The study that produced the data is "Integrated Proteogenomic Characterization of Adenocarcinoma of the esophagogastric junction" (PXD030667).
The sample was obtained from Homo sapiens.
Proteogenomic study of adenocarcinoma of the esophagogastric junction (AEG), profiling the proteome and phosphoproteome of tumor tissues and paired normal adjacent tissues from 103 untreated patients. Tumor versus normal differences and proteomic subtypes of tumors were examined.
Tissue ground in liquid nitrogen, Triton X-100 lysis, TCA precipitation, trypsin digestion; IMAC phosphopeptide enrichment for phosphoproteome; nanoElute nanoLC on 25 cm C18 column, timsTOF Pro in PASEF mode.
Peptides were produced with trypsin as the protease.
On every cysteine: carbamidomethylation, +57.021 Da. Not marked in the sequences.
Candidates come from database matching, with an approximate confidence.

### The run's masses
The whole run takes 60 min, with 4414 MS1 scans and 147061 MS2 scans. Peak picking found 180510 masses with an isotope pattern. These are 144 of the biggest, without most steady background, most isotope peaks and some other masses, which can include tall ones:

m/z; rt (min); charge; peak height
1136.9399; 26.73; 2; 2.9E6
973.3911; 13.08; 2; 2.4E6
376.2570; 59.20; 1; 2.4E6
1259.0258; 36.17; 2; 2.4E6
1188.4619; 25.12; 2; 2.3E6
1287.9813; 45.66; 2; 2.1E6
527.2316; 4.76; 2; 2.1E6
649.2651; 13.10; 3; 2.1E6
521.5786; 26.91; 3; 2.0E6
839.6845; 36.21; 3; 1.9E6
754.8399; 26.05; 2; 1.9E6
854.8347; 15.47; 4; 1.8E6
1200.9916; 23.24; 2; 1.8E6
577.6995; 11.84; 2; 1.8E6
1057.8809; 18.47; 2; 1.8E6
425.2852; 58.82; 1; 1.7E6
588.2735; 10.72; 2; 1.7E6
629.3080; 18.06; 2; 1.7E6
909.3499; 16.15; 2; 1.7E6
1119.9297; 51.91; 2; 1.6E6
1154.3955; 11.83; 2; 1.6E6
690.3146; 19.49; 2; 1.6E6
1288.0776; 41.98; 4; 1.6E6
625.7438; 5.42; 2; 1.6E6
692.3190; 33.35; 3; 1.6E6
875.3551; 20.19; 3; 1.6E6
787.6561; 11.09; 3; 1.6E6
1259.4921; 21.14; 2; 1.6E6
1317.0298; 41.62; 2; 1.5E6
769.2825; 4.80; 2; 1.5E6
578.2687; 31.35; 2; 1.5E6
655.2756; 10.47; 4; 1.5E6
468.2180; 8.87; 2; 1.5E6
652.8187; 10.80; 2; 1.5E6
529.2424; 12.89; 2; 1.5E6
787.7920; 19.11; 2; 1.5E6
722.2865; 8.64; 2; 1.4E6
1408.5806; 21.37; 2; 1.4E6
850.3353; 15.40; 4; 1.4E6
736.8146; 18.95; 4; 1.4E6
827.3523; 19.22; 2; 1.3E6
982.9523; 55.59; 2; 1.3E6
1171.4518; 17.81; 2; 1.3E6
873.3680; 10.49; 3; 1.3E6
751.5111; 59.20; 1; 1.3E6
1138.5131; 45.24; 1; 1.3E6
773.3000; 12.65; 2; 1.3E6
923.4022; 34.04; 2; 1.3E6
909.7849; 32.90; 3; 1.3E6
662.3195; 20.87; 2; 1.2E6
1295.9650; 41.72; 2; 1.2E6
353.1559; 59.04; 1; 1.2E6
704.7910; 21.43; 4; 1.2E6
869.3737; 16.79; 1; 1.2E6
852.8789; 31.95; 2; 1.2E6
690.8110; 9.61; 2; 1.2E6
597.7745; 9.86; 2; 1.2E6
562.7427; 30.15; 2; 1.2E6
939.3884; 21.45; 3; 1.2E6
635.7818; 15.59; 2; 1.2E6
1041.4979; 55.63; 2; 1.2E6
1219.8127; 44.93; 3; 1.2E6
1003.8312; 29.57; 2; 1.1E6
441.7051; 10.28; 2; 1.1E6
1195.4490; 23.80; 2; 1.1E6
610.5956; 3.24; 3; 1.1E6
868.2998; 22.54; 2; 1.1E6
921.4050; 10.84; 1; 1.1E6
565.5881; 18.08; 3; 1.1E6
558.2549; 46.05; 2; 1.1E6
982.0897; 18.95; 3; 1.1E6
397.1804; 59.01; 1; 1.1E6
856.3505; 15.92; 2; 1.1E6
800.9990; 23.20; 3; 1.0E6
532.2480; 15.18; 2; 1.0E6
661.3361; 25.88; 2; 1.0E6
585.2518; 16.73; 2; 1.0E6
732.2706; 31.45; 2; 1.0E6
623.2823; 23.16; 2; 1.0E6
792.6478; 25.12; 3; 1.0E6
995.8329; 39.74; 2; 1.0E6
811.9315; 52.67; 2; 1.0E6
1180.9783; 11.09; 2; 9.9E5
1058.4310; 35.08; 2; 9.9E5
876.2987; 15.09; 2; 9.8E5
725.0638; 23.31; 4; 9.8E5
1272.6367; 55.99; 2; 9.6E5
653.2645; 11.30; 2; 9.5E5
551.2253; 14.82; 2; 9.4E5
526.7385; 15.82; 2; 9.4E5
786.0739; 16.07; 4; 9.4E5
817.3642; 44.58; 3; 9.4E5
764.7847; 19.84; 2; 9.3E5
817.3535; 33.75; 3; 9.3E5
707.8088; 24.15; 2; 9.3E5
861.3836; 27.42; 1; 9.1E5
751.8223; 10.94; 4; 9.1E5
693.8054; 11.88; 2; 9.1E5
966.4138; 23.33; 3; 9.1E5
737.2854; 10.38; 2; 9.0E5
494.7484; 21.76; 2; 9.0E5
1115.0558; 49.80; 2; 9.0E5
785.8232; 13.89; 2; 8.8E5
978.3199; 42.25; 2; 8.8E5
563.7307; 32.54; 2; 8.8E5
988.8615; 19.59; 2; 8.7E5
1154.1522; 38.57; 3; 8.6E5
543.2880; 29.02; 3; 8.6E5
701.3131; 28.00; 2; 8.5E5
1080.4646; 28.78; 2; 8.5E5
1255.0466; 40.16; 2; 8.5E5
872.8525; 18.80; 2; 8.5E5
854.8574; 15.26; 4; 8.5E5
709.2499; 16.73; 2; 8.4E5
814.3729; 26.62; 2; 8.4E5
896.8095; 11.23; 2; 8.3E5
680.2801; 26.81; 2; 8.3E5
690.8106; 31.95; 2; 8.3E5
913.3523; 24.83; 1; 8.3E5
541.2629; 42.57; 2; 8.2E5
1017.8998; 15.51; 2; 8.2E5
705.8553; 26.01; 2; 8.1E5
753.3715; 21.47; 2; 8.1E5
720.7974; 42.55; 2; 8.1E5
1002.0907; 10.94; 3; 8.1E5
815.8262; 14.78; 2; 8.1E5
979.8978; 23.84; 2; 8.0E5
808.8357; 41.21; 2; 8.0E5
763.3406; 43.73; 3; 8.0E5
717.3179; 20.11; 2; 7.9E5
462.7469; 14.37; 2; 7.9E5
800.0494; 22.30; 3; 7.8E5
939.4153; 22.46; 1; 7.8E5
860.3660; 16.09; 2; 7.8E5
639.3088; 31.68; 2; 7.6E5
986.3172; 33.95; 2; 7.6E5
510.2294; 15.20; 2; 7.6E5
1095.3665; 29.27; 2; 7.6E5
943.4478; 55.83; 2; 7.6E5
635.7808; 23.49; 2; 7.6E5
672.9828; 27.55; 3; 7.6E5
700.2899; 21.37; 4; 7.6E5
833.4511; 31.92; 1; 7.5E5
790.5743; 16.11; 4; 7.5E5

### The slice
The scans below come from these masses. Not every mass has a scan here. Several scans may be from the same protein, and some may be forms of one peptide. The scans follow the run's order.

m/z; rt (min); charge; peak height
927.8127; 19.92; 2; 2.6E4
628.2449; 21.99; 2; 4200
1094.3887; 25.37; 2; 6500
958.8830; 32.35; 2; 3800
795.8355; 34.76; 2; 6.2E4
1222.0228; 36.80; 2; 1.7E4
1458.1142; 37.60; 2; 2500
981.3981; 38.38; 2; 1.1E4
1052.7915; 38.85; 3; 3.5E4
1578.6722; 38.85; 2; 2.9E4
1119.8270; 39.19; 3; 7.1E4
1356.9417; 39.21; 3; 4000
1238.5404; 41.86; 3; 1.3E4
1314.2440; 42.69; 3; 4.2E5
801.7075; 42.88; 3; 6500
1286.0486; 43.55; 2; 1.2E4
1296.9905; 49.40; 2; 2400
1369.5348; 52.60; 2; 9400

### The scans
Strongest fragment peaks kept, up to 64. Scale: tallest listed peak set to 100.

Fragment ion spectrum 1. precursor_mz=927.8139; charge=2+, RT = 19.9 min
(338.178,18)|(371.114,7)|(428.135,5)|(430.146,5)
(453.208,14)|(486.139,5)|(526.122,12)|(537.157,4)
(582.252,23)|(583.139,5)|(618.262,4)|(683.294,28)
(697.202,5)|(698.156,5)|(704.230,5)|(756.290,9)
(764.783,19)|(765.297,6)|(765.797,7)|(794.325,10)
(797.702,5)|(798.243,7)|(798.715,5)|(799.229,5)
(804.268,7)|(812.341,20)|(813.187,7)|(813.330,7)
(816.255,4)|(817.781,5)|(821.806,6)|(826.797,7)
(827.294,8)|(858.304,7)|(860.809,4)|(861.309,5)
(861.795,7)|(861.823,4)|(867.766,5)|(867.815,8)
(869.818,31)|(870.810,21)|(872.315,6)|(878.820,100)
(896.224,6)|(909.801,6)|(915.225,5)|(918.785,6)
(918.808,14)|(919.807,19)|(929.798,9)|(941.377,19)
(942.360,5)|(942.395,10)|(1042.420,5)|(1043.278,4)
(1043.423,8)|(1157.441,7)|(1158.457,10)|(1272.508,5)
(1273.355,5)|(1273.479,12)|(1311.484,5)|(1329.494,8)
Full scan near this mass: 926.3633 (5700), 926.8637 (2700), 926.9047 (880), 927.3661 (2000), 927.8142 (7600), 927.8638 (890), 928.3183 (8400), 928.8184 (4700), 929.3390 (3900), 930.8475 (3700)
Plausible peptides:
1) NDS(+79.97)EGDDTEETEDYR	high
Protein: Bcl-2-associated transcription factor 1 (BCLAF1, Q9NYF8)
Ions assigned: 878.820 p-H3PO4²⁺, 683.294 y5, 582.252 y4, 812.341 y6, 941.377 y7, 338.178 y2, 918.808 p-H2O²⁺, 453.208 y3, 526.122 b4, 794.325 y6-H2O, 1329.494 y11, 804.268 y13-H2O²⁺, 813.187 b7, 1157.441 y9, 861.795 y14-H2O²⁺, 821.806 y14-H3PO4²⁺, 896.224 b8-H2O, 1042.420 y8, 1273.355 b11, 583.139 b5, 1311.484 y11-H2O, 428.135 b4-H3PO4, 1272.508 y10, 698.156 b6, 1043.278 b9, 816.255 b8-H3PO4

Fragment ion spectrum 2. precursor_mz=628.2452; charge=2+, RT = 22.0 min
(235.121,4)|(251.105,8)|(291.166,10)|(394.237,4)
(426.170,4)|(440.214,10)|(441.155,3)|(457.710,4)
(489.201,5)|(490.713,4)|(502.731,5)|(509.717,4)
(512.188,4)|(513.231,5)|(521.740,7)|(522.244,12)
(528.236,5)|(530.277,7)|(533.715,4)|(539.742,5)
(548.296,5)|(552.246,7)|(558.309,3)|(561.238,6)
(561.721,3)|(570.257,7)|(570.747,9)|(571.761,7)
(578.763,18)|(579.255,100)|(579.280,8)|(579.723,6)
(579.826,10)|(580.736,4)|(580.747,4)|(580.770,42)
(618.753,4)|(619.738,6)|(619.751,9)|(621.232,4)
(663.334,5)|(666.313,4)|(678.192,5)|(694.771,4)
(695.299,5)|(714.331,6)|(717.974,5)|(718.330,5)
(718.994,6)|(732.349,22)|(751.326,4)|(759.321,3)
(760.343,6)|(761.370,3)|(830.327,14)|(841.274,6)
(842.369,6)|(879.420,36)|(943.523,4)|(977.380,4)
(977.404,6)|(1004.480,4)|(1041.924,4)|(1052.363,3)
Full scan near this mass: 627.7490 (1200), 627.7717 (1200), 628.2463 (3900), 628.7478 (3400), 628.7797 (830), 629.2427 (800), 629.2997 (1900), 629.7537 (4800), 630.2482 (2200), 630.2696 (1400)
Plausible peptides:
1) DYFS(+79.97)DKESGK	high
Protein: Bcl-2-associated transcription factor 1 (BCLAF1, Q9NYF8)
Ions assigned: 579.255 p-H3PO4²⁺, 879.420 y8-H3PO4, 732.349 y7-H3PO4, 830.327 y7, 440.214 y8-H3PO4²⁺, 291.166 y3, 251.105 a2, 521.740 y9-H3PO4²⁺, 977.404 y8, 619.738 p-NH3²⁺, 548.296 y5, 489.201 y8²⁺, 663.334 y6, 426.170 b3, 561.721 y9-H2O²⁺, 1052.363 b8

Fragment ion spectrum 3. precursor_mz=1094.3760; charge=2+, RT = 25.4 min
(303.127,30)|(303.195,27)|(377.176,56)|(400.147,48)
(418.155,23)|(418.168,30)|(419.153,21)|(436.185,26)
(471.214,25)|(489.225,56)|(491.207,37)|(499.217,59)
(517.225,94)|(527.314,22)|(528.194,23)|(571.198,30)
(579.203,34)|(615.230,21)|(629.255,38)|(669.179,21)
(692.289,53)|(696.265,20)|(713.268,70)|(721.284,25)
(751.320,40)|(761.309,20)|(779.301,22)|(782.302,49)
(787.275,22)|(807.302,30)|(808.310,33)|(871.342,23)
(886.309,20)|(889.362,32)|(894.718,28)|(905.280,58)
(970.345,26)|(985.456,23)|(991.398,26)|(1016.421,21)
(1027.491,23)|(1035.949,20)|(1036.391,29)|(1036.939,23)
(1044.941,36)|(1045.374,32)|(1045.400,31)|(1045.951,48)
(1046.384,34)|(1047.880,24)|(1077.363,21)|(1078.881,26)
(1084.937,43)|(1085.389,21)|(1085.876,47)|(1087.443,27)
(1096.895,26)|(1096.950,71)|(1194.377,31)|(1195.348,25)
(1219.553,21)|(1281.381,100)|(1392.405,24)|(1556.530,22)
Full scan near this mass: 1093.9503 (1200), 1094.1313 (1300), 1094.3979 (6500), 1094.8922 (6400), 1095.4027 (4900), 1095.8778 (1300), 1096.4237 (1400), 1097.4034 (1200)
Plausible peptides:
1) SQSDVDFQSCESCS(+79.97)NSDR	low
2) SQSDVDFQSCES(+79.97)CSNSDR	very low
3) SQSDVDFQSCESCSNS(+79.97)DR	very low
Protein: Ubiquitin carboxyl-terminal hydrolase 33 (USP33, Q8TEY7)
Ions assigned, taking the likeliest candidate: 1281.381 y10, 517.225 b5, 499.217 b5-H2O, 905.280 y7, 377.176 y3, 489.225 a5, 400.147 b4-H2O, 1085.876 p-NH3²⁺, 889.362 b8-H2O, 1045.400 p-H3PO4²⁺, 303.127 b3, 807.302 y7-H3PO4, 1392.405 y11-NH3, 418.155 b4, 787.275 y13-H3PO4²⁺, 1556.530 y12, 1085.389 p-H2O²⁺, 615.230 b6-NH3, 761.309 b7-H2O

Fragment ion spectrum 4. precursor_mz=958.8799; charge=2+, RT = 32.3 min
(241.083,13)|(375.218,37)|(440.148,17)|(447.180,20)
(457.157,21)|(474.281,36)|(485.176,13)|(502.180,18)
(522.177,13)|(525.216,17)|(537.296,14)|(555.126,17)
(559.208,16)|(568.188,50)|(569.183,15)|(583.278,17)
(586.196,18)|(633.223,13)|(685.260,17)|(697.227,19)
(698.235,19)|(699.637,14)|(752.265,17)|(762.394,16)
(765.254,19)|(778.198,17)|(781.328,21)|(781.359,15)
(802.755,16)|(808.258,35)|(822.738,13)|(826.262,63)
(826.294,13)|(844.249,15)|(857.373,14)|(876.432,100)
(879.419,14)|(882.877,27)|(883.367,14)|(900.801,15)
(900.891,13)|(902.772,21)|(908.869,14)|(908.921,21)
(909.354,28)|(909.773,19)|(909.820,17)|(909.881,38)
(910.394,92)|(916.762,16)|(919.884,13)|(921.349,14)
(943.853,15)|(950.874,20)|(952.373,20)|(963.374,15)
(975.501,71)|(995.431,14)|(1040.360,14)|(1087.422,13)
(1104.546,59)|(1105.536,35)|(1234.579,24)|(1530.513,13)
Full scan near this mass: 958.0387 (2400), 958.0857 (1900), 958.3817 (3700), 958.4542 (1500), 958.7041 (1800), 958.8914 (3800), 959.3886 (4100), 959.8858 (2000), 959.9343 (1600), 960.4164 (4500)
Plausible peptides:
1) EES(+79.97)EEEEVDETGVEVK	medium
Protein: Nascent polypeptide-associated complex subunit alpha (NACA, Q13765) (or a close relative), if the peptide is right
Ions assigned: 876.432 y8, 975.501 y9, 1104.546 y10, 909.881 p-H3PO4²⁺, 375.218 y3, 457.157 b4-H3PO4, 586.196 b5-H3PO4, 555.126 b4, 241.083 b2-H2O

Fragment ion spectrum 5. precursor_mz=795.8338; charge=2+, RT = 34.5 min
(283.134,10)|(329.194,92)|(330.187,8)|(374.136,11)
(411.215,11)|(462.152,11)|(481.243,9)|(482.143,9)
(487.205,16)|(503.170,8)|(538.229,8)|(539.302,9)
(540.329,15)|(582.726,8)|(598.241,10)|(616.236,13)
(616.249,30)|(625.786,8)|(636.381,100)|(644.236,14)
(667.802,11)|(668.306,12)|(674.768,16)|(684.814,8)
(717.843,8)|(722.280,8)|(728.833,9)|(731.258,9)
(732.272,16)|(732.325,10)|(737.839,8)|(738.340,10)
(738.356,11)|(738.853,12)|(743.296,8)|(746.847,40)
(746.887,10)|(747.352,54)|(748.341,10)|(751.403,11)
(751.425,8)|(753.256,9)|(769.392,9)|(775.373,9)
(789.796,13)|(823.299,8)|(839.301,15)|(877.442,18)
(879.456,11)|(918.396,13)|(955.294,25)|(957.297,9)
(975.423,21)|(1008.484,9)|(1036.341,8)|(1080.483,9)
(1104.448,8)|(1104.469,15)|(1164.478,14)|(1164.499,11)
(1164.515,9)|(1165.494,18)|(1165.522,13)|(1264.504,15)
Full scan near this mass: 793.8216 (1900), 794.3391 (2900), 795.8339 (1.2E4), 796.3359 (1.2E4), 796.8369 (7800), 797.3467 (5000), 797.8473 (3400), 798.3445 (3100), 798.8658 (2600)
Plausible peptides:
1) ELDEEGS(+79.97)DPPLPGR	high
Protein: Protein cholesin (CHLSN, Q9BRJ6)
Ions assigned: 636.381 y6, 329.194 y3, 747.352 p-H3PO4²⁺ isotope, 746.847 p-H3PO4²⁺, 616.249 b5, 955.294 b8, 975.423 y9, 877.442 y9-H3PO4, 674.768 y12²⁺, 487.205 b4, 1104.469 y10, 918.396 y8, 1164.499 b11-H3PO4, 751.403 y7, 598.241 b5-H2O, 625.786 y12-H3PO4²⁺

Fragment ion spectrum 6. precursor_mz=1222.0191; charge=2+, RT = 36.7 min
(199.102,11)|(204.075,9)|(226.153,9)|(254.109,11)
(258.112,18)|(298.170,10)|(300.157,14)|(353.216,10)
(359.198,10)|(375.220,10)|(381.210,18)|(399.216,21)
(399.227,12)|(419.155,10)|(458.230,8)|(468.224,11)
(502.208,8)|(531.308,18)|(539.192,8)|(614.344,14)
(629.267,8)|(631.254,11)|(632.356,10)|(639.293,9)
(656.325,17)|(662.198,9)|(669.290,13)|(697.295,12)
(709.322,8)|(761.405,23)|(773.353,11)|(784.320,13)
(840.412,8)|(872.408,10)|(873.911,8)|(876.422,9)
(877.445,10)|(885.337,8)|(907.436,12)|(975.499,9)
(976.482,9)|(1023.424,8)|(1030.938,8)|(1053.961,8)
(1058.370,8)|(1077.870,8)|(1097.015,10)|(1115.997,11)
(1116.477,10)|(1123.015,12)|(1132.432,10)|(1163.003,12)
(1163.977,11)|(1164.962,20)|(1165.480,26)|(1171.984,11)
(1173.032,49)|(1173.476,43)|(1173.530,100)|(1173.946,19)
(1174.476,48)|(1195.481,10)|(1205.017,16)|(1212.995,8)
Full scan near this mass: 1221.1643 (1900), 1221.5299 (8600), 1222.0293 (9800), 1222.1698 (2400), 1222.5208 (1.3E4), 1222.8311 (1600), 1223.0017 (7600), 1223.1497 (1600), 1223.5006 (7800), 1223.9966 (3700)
Plausible peptides:
1) TPTVQEES(+79.97)EEEEVDETGVEVK	fairly high
Protein: Nascent polypeptide-associated complex subunit alpha (NACA, Q13765) (or a close relative)
Ions assigned: 1173.530 p-H3PO4²⁺ isotope, 1173.032 p-H3PO4²⁺, 761.405 y7, 531.308 y5, 381.210 b4-H2O, 656.325 b6, 300.157 b3, 614.344 y6-H2O, 399.227 b4, 1163.003 y20-NH3²⁺, 632.356 y6, 375.220 y3, 639.293 b6-NH3, 975.499 y9, 876.422 y8, 885.337 y15-H2O²⁺, 1212.995 p-H2O²⁺

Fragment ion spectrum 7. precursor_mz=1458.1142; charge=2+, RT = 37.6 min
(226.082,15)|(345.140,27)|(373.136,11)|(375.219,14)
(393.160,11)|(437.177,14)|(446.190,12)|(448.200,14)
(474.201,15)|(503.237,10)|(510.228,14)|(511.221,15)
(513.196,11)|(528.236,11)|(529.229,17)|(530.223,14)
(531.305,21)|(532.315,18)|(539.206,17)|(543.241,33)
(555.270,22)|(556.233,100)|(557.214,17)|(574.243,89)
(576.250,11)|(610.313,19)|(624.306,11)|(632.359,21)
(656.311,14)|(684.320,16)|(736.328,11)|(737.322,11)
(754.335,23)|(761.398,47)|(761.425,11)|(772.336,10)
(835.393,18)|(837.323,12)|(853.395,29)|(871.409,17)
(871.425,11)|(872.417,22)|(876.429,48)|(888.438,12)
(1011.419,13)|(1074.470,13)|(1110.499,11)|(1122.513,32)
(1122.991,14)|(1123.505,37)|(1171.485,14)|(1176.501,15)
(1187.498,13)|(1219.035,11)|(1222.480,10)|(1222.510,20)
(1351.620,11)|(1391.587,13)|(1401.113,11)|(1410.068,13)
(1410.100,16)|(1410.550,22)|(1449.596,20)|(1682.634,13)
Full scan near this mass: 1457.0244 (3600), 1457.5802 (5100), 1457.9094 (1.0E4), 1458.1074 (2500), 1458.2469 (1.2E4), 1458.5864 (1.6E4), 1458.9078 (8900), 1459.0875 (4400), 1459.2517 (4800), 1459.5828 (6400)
Relative to scan 6, this peptide measures about 472.19 Da heavier. Shared peaks include scan 6's y3, y5, y6, y7 and y8. Shifted by that mass: that scan's b3 to 772.336 (b7 here), b4 to 871.409 (b8 here).
Plausible peptides:
1) ENTQTPTVQEES(+79.97)EEEEVDETGVEVK	fairly high
Protein: Nascent polypeptide-associated complex subunit alpha (NACA, Q13765) (or a close relative)
Ions assigned: 556.233 b5-H2O, 574.243 b5, 876.429 y8, 761.398 y7, 1122.513 y20-H3PO4²⁺, 853.395 b8-H2O, 345.140 b3, 754.335 b7-H2O, 555.270 PTVQE internal, 632.359 y6, 531.305 y5, 1449.596 p-NH3²⁺, 557.214 b5-NH3, 871.409 b8, 684.320 PTVQEE internal, 226.082 b2-H2O, 1171.485 y20²⁺, 375.219 y3, 1682.634 b14, 737.322 y13-H2O²⁺, 1110.499 b10-H2O, 772.336 b7

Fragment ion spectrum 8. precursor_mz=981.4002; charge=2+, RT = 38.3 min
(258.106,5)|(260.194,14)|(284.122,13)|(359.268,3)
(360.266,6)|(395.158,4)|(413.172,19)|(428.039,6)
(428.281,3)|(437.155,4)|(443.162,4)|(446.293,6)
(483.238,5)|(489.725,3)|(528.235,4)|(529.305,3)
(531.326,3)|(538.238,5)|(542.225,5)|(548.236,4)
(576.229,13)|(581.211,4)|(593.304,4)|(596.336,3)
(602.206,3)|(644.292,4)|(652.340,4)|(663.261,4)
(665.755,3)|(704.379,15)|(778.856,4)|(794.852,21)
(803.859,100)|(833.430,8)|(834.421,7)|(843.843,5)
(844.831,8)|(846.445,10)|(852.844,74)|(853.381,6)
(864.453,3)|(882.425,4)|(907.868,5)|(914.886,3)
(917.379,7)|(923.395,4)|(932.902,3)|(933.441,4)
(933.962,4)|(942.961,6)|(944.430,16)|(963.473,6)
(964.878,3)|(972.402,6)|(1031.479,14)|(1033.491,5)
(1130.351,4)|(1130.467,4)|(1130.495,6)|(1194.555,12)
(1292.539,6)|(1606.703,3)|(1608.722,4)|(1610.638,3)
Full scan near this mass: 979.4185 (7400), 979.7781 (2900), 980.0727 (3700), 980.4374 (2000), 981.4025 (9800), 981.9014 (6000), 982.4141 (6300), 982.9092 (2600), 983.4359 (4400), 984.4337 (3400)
Plausible peptides:
1) EQPGEEYS(+79.97)EEEESVLK	high
Protein: Serine/threonine-protein kinase Nek1 (NEK1, Q96PY6)
Ions assigned: 803.859 y14-H3PO4²⁺, 852.844 y14²⁺, 704.379 y6, 260.194 y2, 1031.479 y9-H3PO4, 576.229 PGEEY internal, 284.122 PGE internal, 1194.555 y10-H3PO4, 833.430 y7, 972.402 p-H2O²⁺, 1292.539 y10, 446.293 y4, 907.868 y15-H2O²⁺, 843.843 y14-H2O²⁺, 258.106 b2, 395.158 b4-NH3, 428.281 y4-H2O, 1606.703 y14-H3PO4, 359.268 y3

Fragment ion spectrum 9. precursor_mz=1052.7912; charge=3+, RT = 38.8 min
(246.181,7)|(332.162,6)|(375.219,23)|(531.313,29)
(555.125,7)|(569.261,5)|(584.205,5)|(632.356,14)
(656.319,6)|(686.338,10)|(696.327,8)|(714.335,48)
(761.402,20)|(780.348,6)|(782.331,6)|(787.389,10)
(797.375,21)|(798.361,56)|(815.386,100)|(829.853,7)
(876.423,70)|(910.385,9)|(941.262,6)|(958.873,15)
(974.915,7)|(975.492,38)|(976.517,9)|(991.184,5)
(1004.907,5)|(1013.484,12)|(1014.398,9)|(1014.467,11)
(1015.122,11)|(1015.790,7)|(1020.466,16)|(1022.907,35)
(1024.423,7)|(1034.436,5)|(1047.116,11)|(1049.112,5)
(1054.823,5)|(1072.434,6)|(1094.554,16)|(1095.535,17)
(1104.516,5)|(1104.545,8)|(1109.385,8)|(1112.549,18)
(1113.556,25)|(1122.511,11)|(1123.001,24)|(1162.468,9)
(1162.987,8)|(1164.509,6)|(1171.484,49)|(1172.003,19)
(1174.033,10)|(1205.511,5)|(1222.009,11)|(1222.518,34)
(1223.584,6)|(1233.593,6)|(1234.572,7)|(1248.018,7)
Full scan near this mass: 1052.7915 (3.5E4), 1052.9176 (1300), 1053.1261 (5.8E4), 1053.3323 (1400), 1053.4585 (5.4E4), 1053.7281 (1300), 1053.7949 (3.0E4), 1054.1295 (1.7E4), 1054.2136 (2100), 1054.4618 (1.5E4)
Compared with scan 7, the neutral mass is about 241.14 Da heavier. The peaks in common include scan 7's y3, y5, y6, y7, y8 and y20²⁺. Shifted by that mass: that scan's b5 to 815.386 (b7 here), b7 to 1013.484 (b9 here), b8 to 1112.549 (b10 here).
Plausible peptides:
1) IQENTQTPTVQEES(+79.97)EEEEVDETGVEVK	high
Protein: Nascent polypeptide-associated complex subunit alpha (NACA, Q13765) (or a close relative)
Ions assigned: 815.386 b7, 876.423 y8, 798.361 b7-NH3, 1171.484 y20²⁺, 714.335 b6, 975.492 y9, 1022.907 y17²⁺, 531.313 y5, 1113.556 b10 isotope, 375.219 y3, 797.375 b7-H2O, 761.402 y7, 1112.549 b10, 1095.535 b10-NH3, 1094.554 b10-H2O, 958.873 y16²⁺, 632.356 y6, 1013.484 b9, 1122.511 y20-H3PO4²⁺, 1222.009 y21²⁺, 1047.116 p-NH3³⁺, 686.338 a6, 787.389 a7, 1162.468 y20-H2O²⁺, 1014.398 y17-NH3²⁺, 696.327 b6-H2O, 1162.987 y20-NH3²⁺, 1104.545 y10, 246.181 y2, 1223.584 b11-NH3, 1233.593 y11, 1072.434 y18²⁺, 569.261 b5-NH3

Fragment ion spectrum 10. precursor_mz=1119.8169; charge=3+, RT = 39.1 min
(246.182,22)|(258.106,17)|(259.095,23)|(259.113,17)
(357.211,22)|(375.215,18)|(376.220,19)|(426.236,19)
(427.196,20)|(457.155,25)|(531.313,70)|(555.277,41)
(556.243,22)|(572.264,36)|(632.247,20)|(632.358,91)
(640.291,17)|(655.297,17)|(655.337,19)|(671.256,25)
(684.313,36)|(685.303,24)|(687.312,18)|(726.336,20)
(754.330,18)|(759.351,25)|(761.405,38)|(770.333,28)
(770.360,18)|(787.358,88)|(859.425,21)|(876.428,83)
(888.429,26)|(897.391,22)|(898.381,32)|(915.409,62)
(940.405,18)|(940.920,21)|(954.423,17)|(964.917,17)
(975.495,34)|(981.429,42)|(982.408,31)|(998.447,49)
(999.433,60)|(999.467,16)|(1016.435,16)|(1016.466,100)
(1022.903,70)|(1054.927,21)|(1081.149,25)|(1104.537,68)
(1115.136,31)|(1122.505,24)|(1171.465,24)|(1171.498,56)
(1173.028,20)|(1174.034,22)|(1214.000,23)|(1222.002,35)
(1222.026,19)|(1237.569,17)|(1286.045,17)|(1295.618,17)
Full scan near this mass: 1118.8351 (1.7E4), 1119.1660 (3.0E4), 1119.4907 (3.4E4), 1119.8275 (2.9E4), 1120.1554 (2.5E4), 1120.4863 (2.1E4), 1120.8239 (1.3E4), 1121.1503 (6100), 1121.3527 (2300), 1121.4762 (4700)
Compared with scan 9, this peptide measures about 201.08 Da heavier. The peaks in common include scan 9's y6, y7, y8, y9, y10, y17²⁺, y20²⁺ and y21²⁺. Shifted by that mass: scan 9's b6 to 915.409 (b8 here), b7 to 1016.466 (b9 here).
Plausible peptides:
1) SNIQENTQTPTVQEES(+79.97)EEEEVDETGVEVK	fairly high
Protein: Nascent polypeptide-associated complex subunit alpha (NACA, Q13765)
Ions assigned: 1016.466 b9, 632.358 y6, 787.358 b7, 876.428 y8, 1022.903 y17²⁺, 531.313 y5, 1104.537 y10, 915.409 b8, 999.433 b9-NH3, 1171.498 y20²⁺, 998.447 b9-H2O, 555.277 PTVQE internal, 761.405 y7, 572.264 b5, 975.495 y9, 898.381 b8-NH3, 770.333 b7-NH3, 1122.505 y20-H3PO4²⁺, 897.391 b8-H2O, 246.182 y2, 357.211 y3-H2O, 1173.028 y21-H3PO4²⁺, 1222.026 y21²⁺, 426.236 PTVQ internal, 1295.618 b12-H2O, 258.106 QE internal, 1286.045 y22²⁺

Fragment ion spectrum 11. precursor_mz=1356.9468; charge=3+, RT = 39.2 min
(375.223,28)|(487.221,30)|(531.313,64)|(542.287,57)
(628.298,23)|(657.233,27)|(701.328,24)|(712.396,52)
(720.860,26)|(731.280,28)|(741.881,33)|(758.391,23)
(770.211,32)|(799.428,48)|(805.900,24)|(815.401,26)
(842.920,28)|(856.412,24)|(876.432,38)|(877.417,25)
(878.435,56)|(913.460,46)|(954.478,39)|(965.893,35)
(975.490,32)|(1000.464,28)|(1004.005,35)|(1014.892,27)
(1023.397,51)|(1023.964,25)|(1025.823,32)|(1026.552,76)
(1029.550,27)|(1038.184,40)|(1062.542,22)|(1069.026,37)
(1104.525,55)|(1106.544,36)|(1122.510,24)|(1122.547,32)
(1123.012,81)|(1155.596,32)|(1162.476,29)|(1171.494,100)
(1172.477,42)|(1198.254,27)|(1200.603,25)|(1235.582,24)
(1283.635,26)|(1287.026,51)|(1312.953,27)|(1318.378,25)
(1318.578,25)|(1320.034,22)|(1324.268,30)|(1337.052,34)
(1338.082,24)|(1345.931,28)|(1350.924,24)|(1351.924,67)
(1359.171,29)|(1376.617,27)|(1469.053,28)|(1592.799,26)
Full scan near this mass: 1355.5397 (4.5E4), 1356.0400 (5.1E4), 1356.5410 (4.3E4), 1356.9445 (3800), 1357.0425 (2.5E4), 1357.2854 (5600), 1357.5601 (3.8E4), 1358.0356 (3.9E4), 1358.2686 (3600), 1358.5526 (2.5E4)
Plausible peptides:
1) KVQGEAVSNIQENTQTPT(+79.97)VQEESEEEEVDETGVEVK	very low
2) KVQGEAVSNIQENTQT(+79.97)PTVQEESEEEEVDETGVEVK	very low
3) KVQGEAVSNIQENTQTPTVQEES(+79.97)EEEEVDETGVEVK	very low
4) KVQGEAVSNIQENT(+79.97)QTPTVQEESEEEEVDETGVEVK	very low
Protein: Nascent polypeptide-associated complex subunit alpha (NACA, Q13765)
Ions assigned, taking the likeliest candidate: 1171.494 y20²⁺, 1026.552 b10, 531.313 y5, 542.287 b5, 1104.525 y10, 712.396 b7, 799.428 b8, 913.460 b9, 954.478 b18-H3PO4²⁺, 876.432 y8, 1004.005 b19-H3PO4²⁺, 975.490 y9, 1324.268 p-H3PO4³⁺, 1162.476 y20-H2O²⁺, 375.223 y3, 1283.635 b12, 1023.964 y18-NH3²⁺, 1350.924 p-H2O³⁺, 1122.510 y20-H3PO4²⁺

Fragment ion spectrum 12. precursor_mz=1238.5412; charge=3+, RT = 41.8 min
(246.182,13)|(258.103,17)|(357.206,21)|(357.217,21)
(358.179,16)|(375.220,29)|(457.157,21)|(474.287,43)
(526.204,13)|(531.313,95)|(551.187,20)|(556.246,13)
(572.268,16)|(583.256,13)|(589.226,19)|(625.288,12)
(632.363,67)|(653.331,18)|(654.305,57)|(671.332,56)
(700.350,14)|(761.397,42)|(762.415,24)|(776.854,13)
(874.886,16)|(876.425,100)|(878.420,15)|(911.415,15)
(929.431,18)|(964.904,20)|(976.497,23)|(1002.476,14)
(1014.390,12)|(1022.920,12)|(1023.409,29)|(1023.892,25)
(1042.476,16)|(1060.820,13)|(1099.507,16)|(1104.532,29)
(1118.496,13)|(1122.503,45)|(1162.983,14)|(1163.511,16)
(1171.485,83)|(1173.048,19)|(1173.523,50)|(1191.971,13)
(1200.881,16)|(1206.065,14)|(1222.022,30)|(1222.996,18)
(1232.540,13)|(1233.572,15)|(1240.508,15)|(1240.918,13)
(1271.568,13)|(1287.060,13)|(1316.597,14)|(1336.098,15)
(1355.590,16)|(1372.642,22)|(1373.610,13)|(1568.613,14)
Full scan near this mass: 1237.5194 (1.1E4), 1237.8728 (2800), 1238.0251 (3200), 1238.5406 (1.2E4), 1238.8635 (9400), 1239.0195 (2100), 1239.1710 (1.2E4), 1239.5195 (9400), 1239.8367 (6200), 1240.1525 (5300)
Relative to scan 10, this peptide measures about 356.17 Da heavier. The peaks in common include scan 10's y5, y6, y7, y8, y10, y17²⁺, y20²⁺ and y21²⁺. Shifted by that mass: scan 10's b8 to 1271.568 (b12 here), b9 to 1372.642 (b13 here).
Plausible peptides:
1) GEAVSNIQENTQTPTVQEES(+79.97)EEEEVDETGVEVK	medium
2) GEAVSNIQENTQTPT(+79.97)VQEESEEEEVDETGVEVK	very low
Protein: Nascent polypeptide-associated complex subunit alpha (NACA, Q13765)
Ions assigned, taking the likeliest candidate: 876.425 y8, 531.313 y5, 1171.485 y20²⁺, 632.363 y6, 654.305 b7-NH3, 671.332 b7, 1122.503 y20-H3PO4²⁺, 474.287 y4, 761.397 y7, 1222.022 y21²⁺, 1104.532 y10, 375.220 y3, 1372.642 b13, 357.217 y3-H2O, 1173.048 y21-H3PO4²⁺, 653.331 b7-H2O, 258.103 b3, 1355.590 b13-NH3, 1042.476 b10, 1233.572 y11, 911.415 b9-NH3, 1162.983 y20-NH3²⁺, 1271.568 b12, 246.182 y2, 1232.540 p-H2O³⁺, 1022.920 y17²⁺, 1014.390 y17-NH3²⁺

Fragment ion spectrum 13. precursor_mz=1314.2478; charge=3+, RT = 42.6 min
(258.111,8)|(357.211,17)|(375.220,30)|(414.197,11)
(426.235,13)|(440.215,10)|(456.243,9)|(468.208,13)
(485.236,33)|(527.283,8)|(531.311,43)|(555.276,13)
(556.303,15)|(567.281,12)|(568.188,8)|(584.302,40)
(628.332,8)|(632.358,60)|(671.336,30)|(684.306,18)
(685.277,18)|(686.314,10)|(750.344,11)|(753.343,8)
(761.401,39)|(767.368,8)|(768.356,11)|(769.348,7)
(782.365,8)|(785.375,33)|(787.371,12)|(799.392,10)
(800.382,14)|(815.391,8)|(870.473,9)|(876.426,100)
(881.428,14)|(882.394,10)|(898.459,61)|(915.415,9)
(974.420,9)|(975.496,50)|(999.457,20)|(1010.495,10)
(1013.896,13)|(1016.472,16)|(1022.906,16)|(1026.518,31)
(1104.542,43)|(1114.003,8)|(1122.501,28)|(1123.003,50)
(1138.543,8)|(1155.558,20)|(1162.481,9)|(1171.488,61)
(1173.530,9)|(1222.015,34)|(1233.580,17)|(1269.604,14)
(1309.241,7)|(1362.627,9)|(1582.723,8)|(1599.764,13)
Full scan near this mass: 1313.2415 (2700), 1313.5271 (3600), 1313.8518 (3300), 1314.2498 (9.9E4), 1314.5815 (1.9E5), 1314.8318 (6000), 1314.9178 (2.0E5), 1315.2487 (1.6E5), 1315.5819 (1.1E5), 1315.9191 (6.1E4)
Against scan 10, the neutral mass is about 583.29 Da heavier. The peaks in common include scan 10's y6, y7, y8, y9, y10, y17²⁺, y20²⁺ and y21²⁺. Shifted by that mass: that scan's b5 to 1155.558 (b11 here), b9 to 1599.764 (b15 here).
Plausible peptides:
1) VQGEAVSNIQENTQTPTVQEES(+79.97)EEEEVDETGVEVK	fairly high
Protein: Nascent polypeptide-associated complex subunit alpha (NACA, Q13765)
Ions assigned: 876.426 y8, 898.459 b9, 1171.488 y20²⁺, 632.358 y6, 1123.003 y20-H3PO4²⁺ isotope, 975.496 y9, 531.311 y5, 1104.542 y10, 584.302 b6, 761.401 y7, 1222.015 y21²⁺, 785.375 b8, 485.236 b5, 1026.518 b10, 671.336 b7, 375.220 y3, 1122.501 y20-H3PO4²⁺, 1155.558 b11, 1233.580 y11, 357.211 y3-H2O, 1022.906 y17²⁺, 556.303 a6, 1269.604 b12, 881.428 b9-NH3, 426.235 PTVQ internal, 555.276 PTVQE internal, 1013.896 y17-H2O²⁺, 468.208 b5-NH3, 1599.764 b15, 768.356 b8-NH3, 414.197 b4, 1162.481 y20-H2O²⁺, 1362.627 y12, 1138.543 b11-NH3, 767.368 b8-H2O, 1582.723 b15-NH3

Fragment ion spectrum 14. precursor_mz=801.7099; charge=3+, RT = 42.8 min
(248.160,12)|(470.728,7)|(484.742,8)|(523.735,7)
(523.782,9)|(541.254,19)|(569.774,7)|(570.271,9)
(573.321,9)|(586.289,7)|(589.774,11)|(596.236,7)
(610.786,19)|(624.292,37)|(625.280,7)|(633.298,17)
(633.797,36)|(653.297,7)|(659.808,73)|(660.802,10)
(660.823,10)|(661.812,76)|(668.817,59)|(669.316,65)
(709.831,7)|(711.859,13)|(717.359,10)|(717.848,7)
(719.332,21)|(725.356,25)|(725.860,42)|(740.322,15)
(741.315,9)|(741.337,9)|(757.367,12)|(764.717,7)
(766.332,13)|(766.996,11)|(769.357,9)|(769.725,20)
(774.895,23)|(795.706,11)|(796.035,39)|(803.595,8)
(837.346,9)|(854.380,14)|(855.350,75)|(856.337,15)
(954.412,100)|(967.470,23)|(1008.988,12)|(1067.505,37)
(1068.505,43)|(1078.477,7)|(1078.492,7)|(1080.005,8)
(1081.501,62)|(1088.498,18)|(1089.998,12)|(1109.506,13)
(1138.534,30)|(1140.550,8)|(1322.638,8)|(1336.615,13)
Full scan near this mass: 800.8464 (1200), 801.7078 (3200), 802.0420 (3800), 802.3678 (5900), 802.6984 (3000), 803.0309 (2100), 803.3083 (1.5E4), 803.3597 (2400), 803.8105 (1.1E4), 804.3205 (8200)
Plausible peptides:
1) VQCISHEINPSAIVDS(+79.97)PVETK	high
Protein: Serine/threonine-protein kinase Nek1 (NEK1, Q96PY6)
Ions assigned: 954.412 y8, 661.812 y12²⁺, 855.350 y7, 659.808 b12-H2O²⁺, 669.316 b12²⁺ isotope, 1081.501 b9, 668.817 b12²⁺, 1068.505 y9 isotope, 725.860 b13²⁺ isotope, 796.035 p-NH3³⁺, 1067.505 y9, 624.292 b11-H2O²⁺, 1138.534 y10, 725.356 b13²⁺, 967.470 b8, 774.895 b14²⁺, 541.254 b9²⁺, 1088.498 y19²⁺, 633.298 b11²⁺, 740.322 y6, 854.380 b7, 1336.615 b12, 248.160 y2, 757.367 y7-H3PO4, 795.706 p-H2O³⁺, 589.774 b10²⁺, 837.346 b7-NH3, 573.321 y5, 570.271 b5-H2O, 1322.638 y12, 1080.005 b20-H3PO4²⁺, 1078.492 b19²⁺, 709.831 y13-H2O²⁺, 569.774 y10²⁺, 653.297 y12-NH3²⁺

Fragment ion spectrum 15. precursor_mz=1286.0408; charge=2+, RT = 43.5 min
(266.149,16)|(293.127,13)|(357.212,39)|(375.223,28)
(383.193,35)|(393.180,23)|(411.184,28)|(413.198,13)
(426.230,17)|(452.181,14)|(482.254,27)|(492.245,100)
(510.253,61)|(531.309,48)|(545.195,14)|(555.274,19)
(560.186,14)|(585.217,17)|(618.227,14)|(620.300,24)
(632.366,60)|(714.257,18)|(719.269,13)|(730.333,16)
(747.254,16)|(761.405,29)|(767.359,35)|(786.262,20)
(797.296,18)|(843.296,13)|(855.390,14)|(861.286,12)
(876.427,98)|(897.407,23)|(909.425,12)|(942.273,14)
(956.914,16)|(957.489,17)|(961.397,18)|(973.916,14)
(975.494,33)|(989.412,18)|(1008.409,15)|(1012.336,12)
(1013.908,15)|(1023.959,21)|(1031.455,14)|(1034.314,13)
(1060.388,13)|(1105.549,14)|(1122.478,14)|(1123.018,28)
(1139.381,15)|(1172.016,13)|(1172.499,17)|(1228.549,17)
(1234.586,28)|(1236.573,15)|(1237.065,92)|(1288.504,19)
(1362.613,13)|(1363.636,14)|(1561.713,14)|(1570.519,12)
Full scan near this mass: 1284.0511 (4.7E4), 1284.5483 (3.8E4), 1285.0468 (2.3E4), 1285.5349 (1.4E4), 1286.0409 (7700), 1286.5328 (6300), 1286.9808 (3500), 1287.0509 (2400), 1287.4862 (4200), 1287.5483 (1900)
Relative to scan 6, the neutral mass is about 128.04 Da heavier. Shared peaks include that scan's y3, y5, y6, y7, y8 and y9.
Plausible peptides:
1) QTPTVQEES(+79.97)EEEEVDETGVEVK	fairly high
Protein: Nascent polypeptide-associated complex subunit alpha (NACA, Q13765) (or a close relative)
Ions assigned: 876.427 y8, 1237.065 p-H3PO4²⁺, 510.253 b5-NH3, 632.366 y6, 531.309 y5, 357.212 y3-H2O, 767.359 b7-NH3, 975.494 y9, 761.405 y7, 411.184 b4-NH3, 375.223 y3, 555.274 PTVQE internal, 426.230 PTVQ internal, 957.489 y9-H2O, 1013.908 y17-H2O²⁺, 973.916 y17-H3PO4²⁺, 1362.613 y12

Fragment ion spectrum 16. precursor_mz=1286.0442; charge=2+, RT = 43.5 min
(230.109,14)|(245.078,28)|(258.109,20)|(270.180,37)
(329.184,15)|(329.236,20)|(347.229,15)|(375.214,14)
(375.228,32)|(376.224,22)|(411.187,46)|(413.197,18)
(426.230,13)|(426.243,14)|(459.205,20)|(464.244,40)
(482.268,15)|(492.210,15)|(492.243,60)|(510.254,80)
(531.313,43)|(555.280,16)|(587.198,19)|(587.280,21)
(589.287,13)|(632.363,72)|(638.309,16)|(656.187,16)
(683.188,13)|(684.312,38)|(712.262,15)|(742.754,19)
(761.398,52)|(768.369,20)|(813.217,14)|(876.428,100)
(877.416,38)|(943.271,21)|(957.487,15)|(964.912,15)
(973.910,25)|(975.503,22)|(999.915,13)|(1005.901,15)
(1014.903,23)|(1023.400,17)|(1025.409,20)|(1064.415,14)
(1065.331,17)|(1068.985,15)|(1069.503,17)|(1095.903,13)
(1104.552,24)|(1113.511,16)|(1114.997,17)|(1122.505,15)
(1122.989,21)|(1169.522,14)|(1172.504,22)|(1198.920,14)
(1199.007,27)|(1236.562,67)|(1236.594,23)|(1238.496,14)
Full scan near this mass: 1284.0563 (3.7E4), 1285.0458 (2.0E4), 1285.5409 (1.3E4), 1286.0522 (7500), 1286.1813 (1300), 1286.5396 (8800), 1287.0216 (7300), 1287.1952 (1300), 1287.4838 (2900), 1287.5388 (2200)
Same precursor as scan 15 and at about the same time. Recurring here: scan 15's y3, y5, y6, y7, y8 and y9.
Plausible peptides:
1) QTPTVQEES(+79.97)EEEEVDETGVEVK	fairly high
Protein: Nascent polypeptide-associated complex subunit alpha (NACA, Q13765) (or a close relative)
Ions assigned: 876.428 y8, 510.254 b5-NH3, 632.363 y6, 761.398 y7, 411.187 b4-NH3, 531.313 y5, 375.228 y3, 973.910 y17-H3PO4²⁺, 1104.552 y10, 975.503 y9, 1122.989 y19²⁺, 638.309 b6-NH3, 555.280 PTVQE internal, 957.487 y9-H2O, 1122.505 y20-H3PO4²⁺, 329.184 TVQ internal, 230.109 b2

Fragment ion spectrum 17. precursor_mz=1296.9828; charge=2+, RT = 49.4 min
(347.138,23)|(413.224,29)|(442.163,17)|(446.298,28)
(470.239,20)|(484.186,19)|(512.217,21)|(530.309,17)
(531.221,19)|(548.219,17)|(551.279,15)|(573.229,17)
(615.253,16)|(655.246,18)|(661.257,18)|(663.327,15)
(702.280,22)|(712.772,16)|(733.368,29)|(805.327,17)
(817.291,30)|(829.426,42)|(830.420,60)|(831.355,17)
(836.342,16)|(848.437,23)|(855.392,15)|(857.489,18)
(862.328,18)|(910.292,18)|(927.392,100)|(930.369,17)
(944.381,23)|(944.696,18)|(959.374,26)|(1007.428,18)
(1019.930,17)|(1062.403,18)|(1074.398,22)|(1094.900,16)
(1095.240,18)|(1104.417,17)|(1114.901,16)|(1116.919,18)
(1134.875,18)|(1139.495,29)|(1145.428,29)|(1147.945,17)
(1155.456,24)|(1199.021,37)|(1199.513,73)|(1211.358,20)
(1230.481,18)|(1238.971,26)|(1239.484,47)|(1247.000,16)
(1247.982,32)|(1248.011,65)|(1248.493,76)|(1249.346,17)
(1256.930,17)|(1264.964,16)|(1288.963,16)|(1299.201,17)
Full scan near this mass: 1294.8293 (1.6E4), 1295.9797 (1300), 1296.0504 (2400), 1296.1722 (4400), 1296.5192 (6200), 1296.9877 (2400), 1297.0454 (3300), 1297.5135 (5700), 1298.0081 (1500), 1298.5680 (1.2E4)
Plausible peptides:
1) AEGEWEDQEALDYFS(+79.97)DKES(+79.97)GK	medium
2) AEGEWEDQEALDY(+79.97)FS(+79.97)DKESGK	very low
Protein: Bcl-2-associated transcription factor 1 (BCLAF1, Q9NYF8)
Ions assigned, taking the likeliest candidate: 1248.011 p-H3PO4²⁺, 817.291 b7, 1145.428 b10, 959.374 y8-H3PO4, 702.280 b6, 1074.398 b9, 910.292 y7, 573.229 b5, 1147.945 y19-H3PO4²⁺, 1094.900 y17-H2O²⁺

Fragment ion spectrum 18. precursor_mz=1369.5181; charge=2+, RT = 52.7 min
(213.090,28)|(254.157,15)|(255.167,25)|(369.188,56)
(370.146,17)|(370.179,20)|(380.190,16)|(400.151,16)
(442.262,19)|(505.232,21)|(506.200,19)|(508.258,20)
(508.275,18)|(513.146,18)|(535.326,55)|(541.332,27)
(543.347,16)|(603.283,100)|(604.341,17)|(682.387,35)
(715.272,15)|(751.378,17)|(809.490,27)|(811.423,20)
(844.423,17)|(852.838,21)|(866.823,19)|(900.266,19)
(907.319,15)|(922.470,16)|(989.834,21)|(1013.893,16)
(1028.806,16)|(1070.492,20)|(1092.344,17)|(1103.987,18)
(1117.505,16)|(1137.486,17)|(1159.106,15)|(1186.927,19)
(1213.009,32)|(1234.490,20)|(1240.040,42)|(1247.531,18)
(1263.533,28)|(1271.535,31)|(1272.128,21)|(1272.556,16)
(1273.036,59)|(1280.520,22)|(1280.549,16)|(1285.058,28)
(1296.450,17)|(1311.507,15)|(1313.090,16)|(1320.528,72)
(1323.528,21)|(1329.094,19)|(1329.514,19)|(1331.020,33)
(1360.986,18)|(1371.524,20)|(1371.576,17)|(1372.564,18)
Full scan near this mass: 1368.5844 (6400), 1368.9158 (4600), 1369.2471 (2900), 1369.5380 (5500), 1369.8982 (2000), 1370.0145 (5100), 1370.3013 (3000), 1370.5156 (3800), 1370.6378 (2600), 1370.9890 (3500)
Plausible peptides:
1) RPDYAPM(+15.99)ES(+79.97)S(+79.97)DEEDEEFQFIK	fairly high
Protein: Microfibrillar-associated protein 1 (MFAP1, P55081)
Ions assigned: 603.283 b5, 1320.528 p-H3PO4²⁺, 369.188 b3, 535.326 y4, 682.387 y5, 811.423 y6, 1360.986 p-NH3²⁺, 1296.450 b20²⁺, 922.470 y7-H2O, 1028.806 b16²⁺, 254.157 b2

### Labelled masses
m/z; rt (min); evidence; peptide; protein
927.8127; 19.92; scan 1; NDS(+79.97)EGDDTEETEDYR; BCLAF1
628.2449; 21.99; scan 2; DYFS(+79.97)DKESGK; BCLAF1
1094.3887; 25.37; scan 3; SQSDVDFQSCESCS(+79.97)NSDR (site uncertain); USP33
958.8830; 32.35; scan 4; EES(+79.97)EEEEVDETGVEVK (uncertain); NACA (or a close relative), if the peptide is right
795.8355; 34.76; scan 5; ELDEEGS(+79.97)DPPLPGR; CHLSN
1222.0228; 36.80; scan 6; TPTVQEES(+79.97)EEEEVDETGVEVK; NACA (or a close relative)
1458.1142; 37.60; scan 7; ENTQTPTVQEES(+79.97)EEEEVDETGVEVK; NACA (or a close relative)
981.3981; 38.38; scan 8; EQPGEEYS(+79.97)EEEESVLK; NEK1
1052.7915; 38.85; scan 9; IQENTQTPTVQEES(+79.97)EEEEVDETGVEVK; NACA (or a close relative)
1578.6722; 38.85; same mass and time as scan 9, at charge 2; IQENTQTPTVQEES(+79.97)EEEEVDETGVEVK; NACA (or a close relative)
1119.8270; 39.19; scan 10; SNIQENTQTPTVQEES(+79.97)EEEEVDETGVEVK; NACA
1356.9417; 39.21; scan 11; KVQGEAVSNIQENTQTPT(+79.97)VQEESEEEEVDETGVEVK (site uncertain); NACA
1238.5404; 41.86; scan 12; GEAVSNIQENTQTPTVQEES(+79.97)EEEEVDETGVEVK (site uncertain); NACA
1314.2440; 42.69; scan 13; VQGEAVSNIQENTQTPTVQEES(+79.97)EEEEVDETGVEVK; NACA
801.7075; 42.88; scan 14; VQCISHEINPSAIVDS(+79.97)PVETK; NEK1
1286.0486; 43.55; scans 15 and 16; QTPTVQEES(+79.97)EEEEVDETGVEVK; NACA (or a close relative)
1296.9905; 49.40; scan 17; AEGEWEDQEALDYFS(+79.97)DKES(+79.97)GK (site uncertain); BCLAF1
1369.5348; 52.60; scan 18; RPDYAPM(+15.99)ES(+79.97)S(+79.97)DEEDEEFQFIK; MFAP1

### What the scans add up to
- Scans 1, 2 and 17: 3 peptides of Bcl-2-associated transcription factor 1 (BCLAF1, Q9NYF8). These scans cover residues 371-391 and 395-409 of its 920 residues.
- Scans 6, 7, 9, 10, 11, 12, 13, 15 and 16: 8 peptides of Nascent polypeptide-associated complex subunit alpha (NACA, Q13765). These scans cover residues 144-179 of its 215 residues. 4 of the peptides could also come from a close relative. Scan 4 may belong here too.
- Scans 8 and 14: 2 peptides of Serine/threonine-protein kinase Nek1 (NEK1, Q96PY6). These scans cover residues 853-873 and 1119-1134 of its 1258 residues.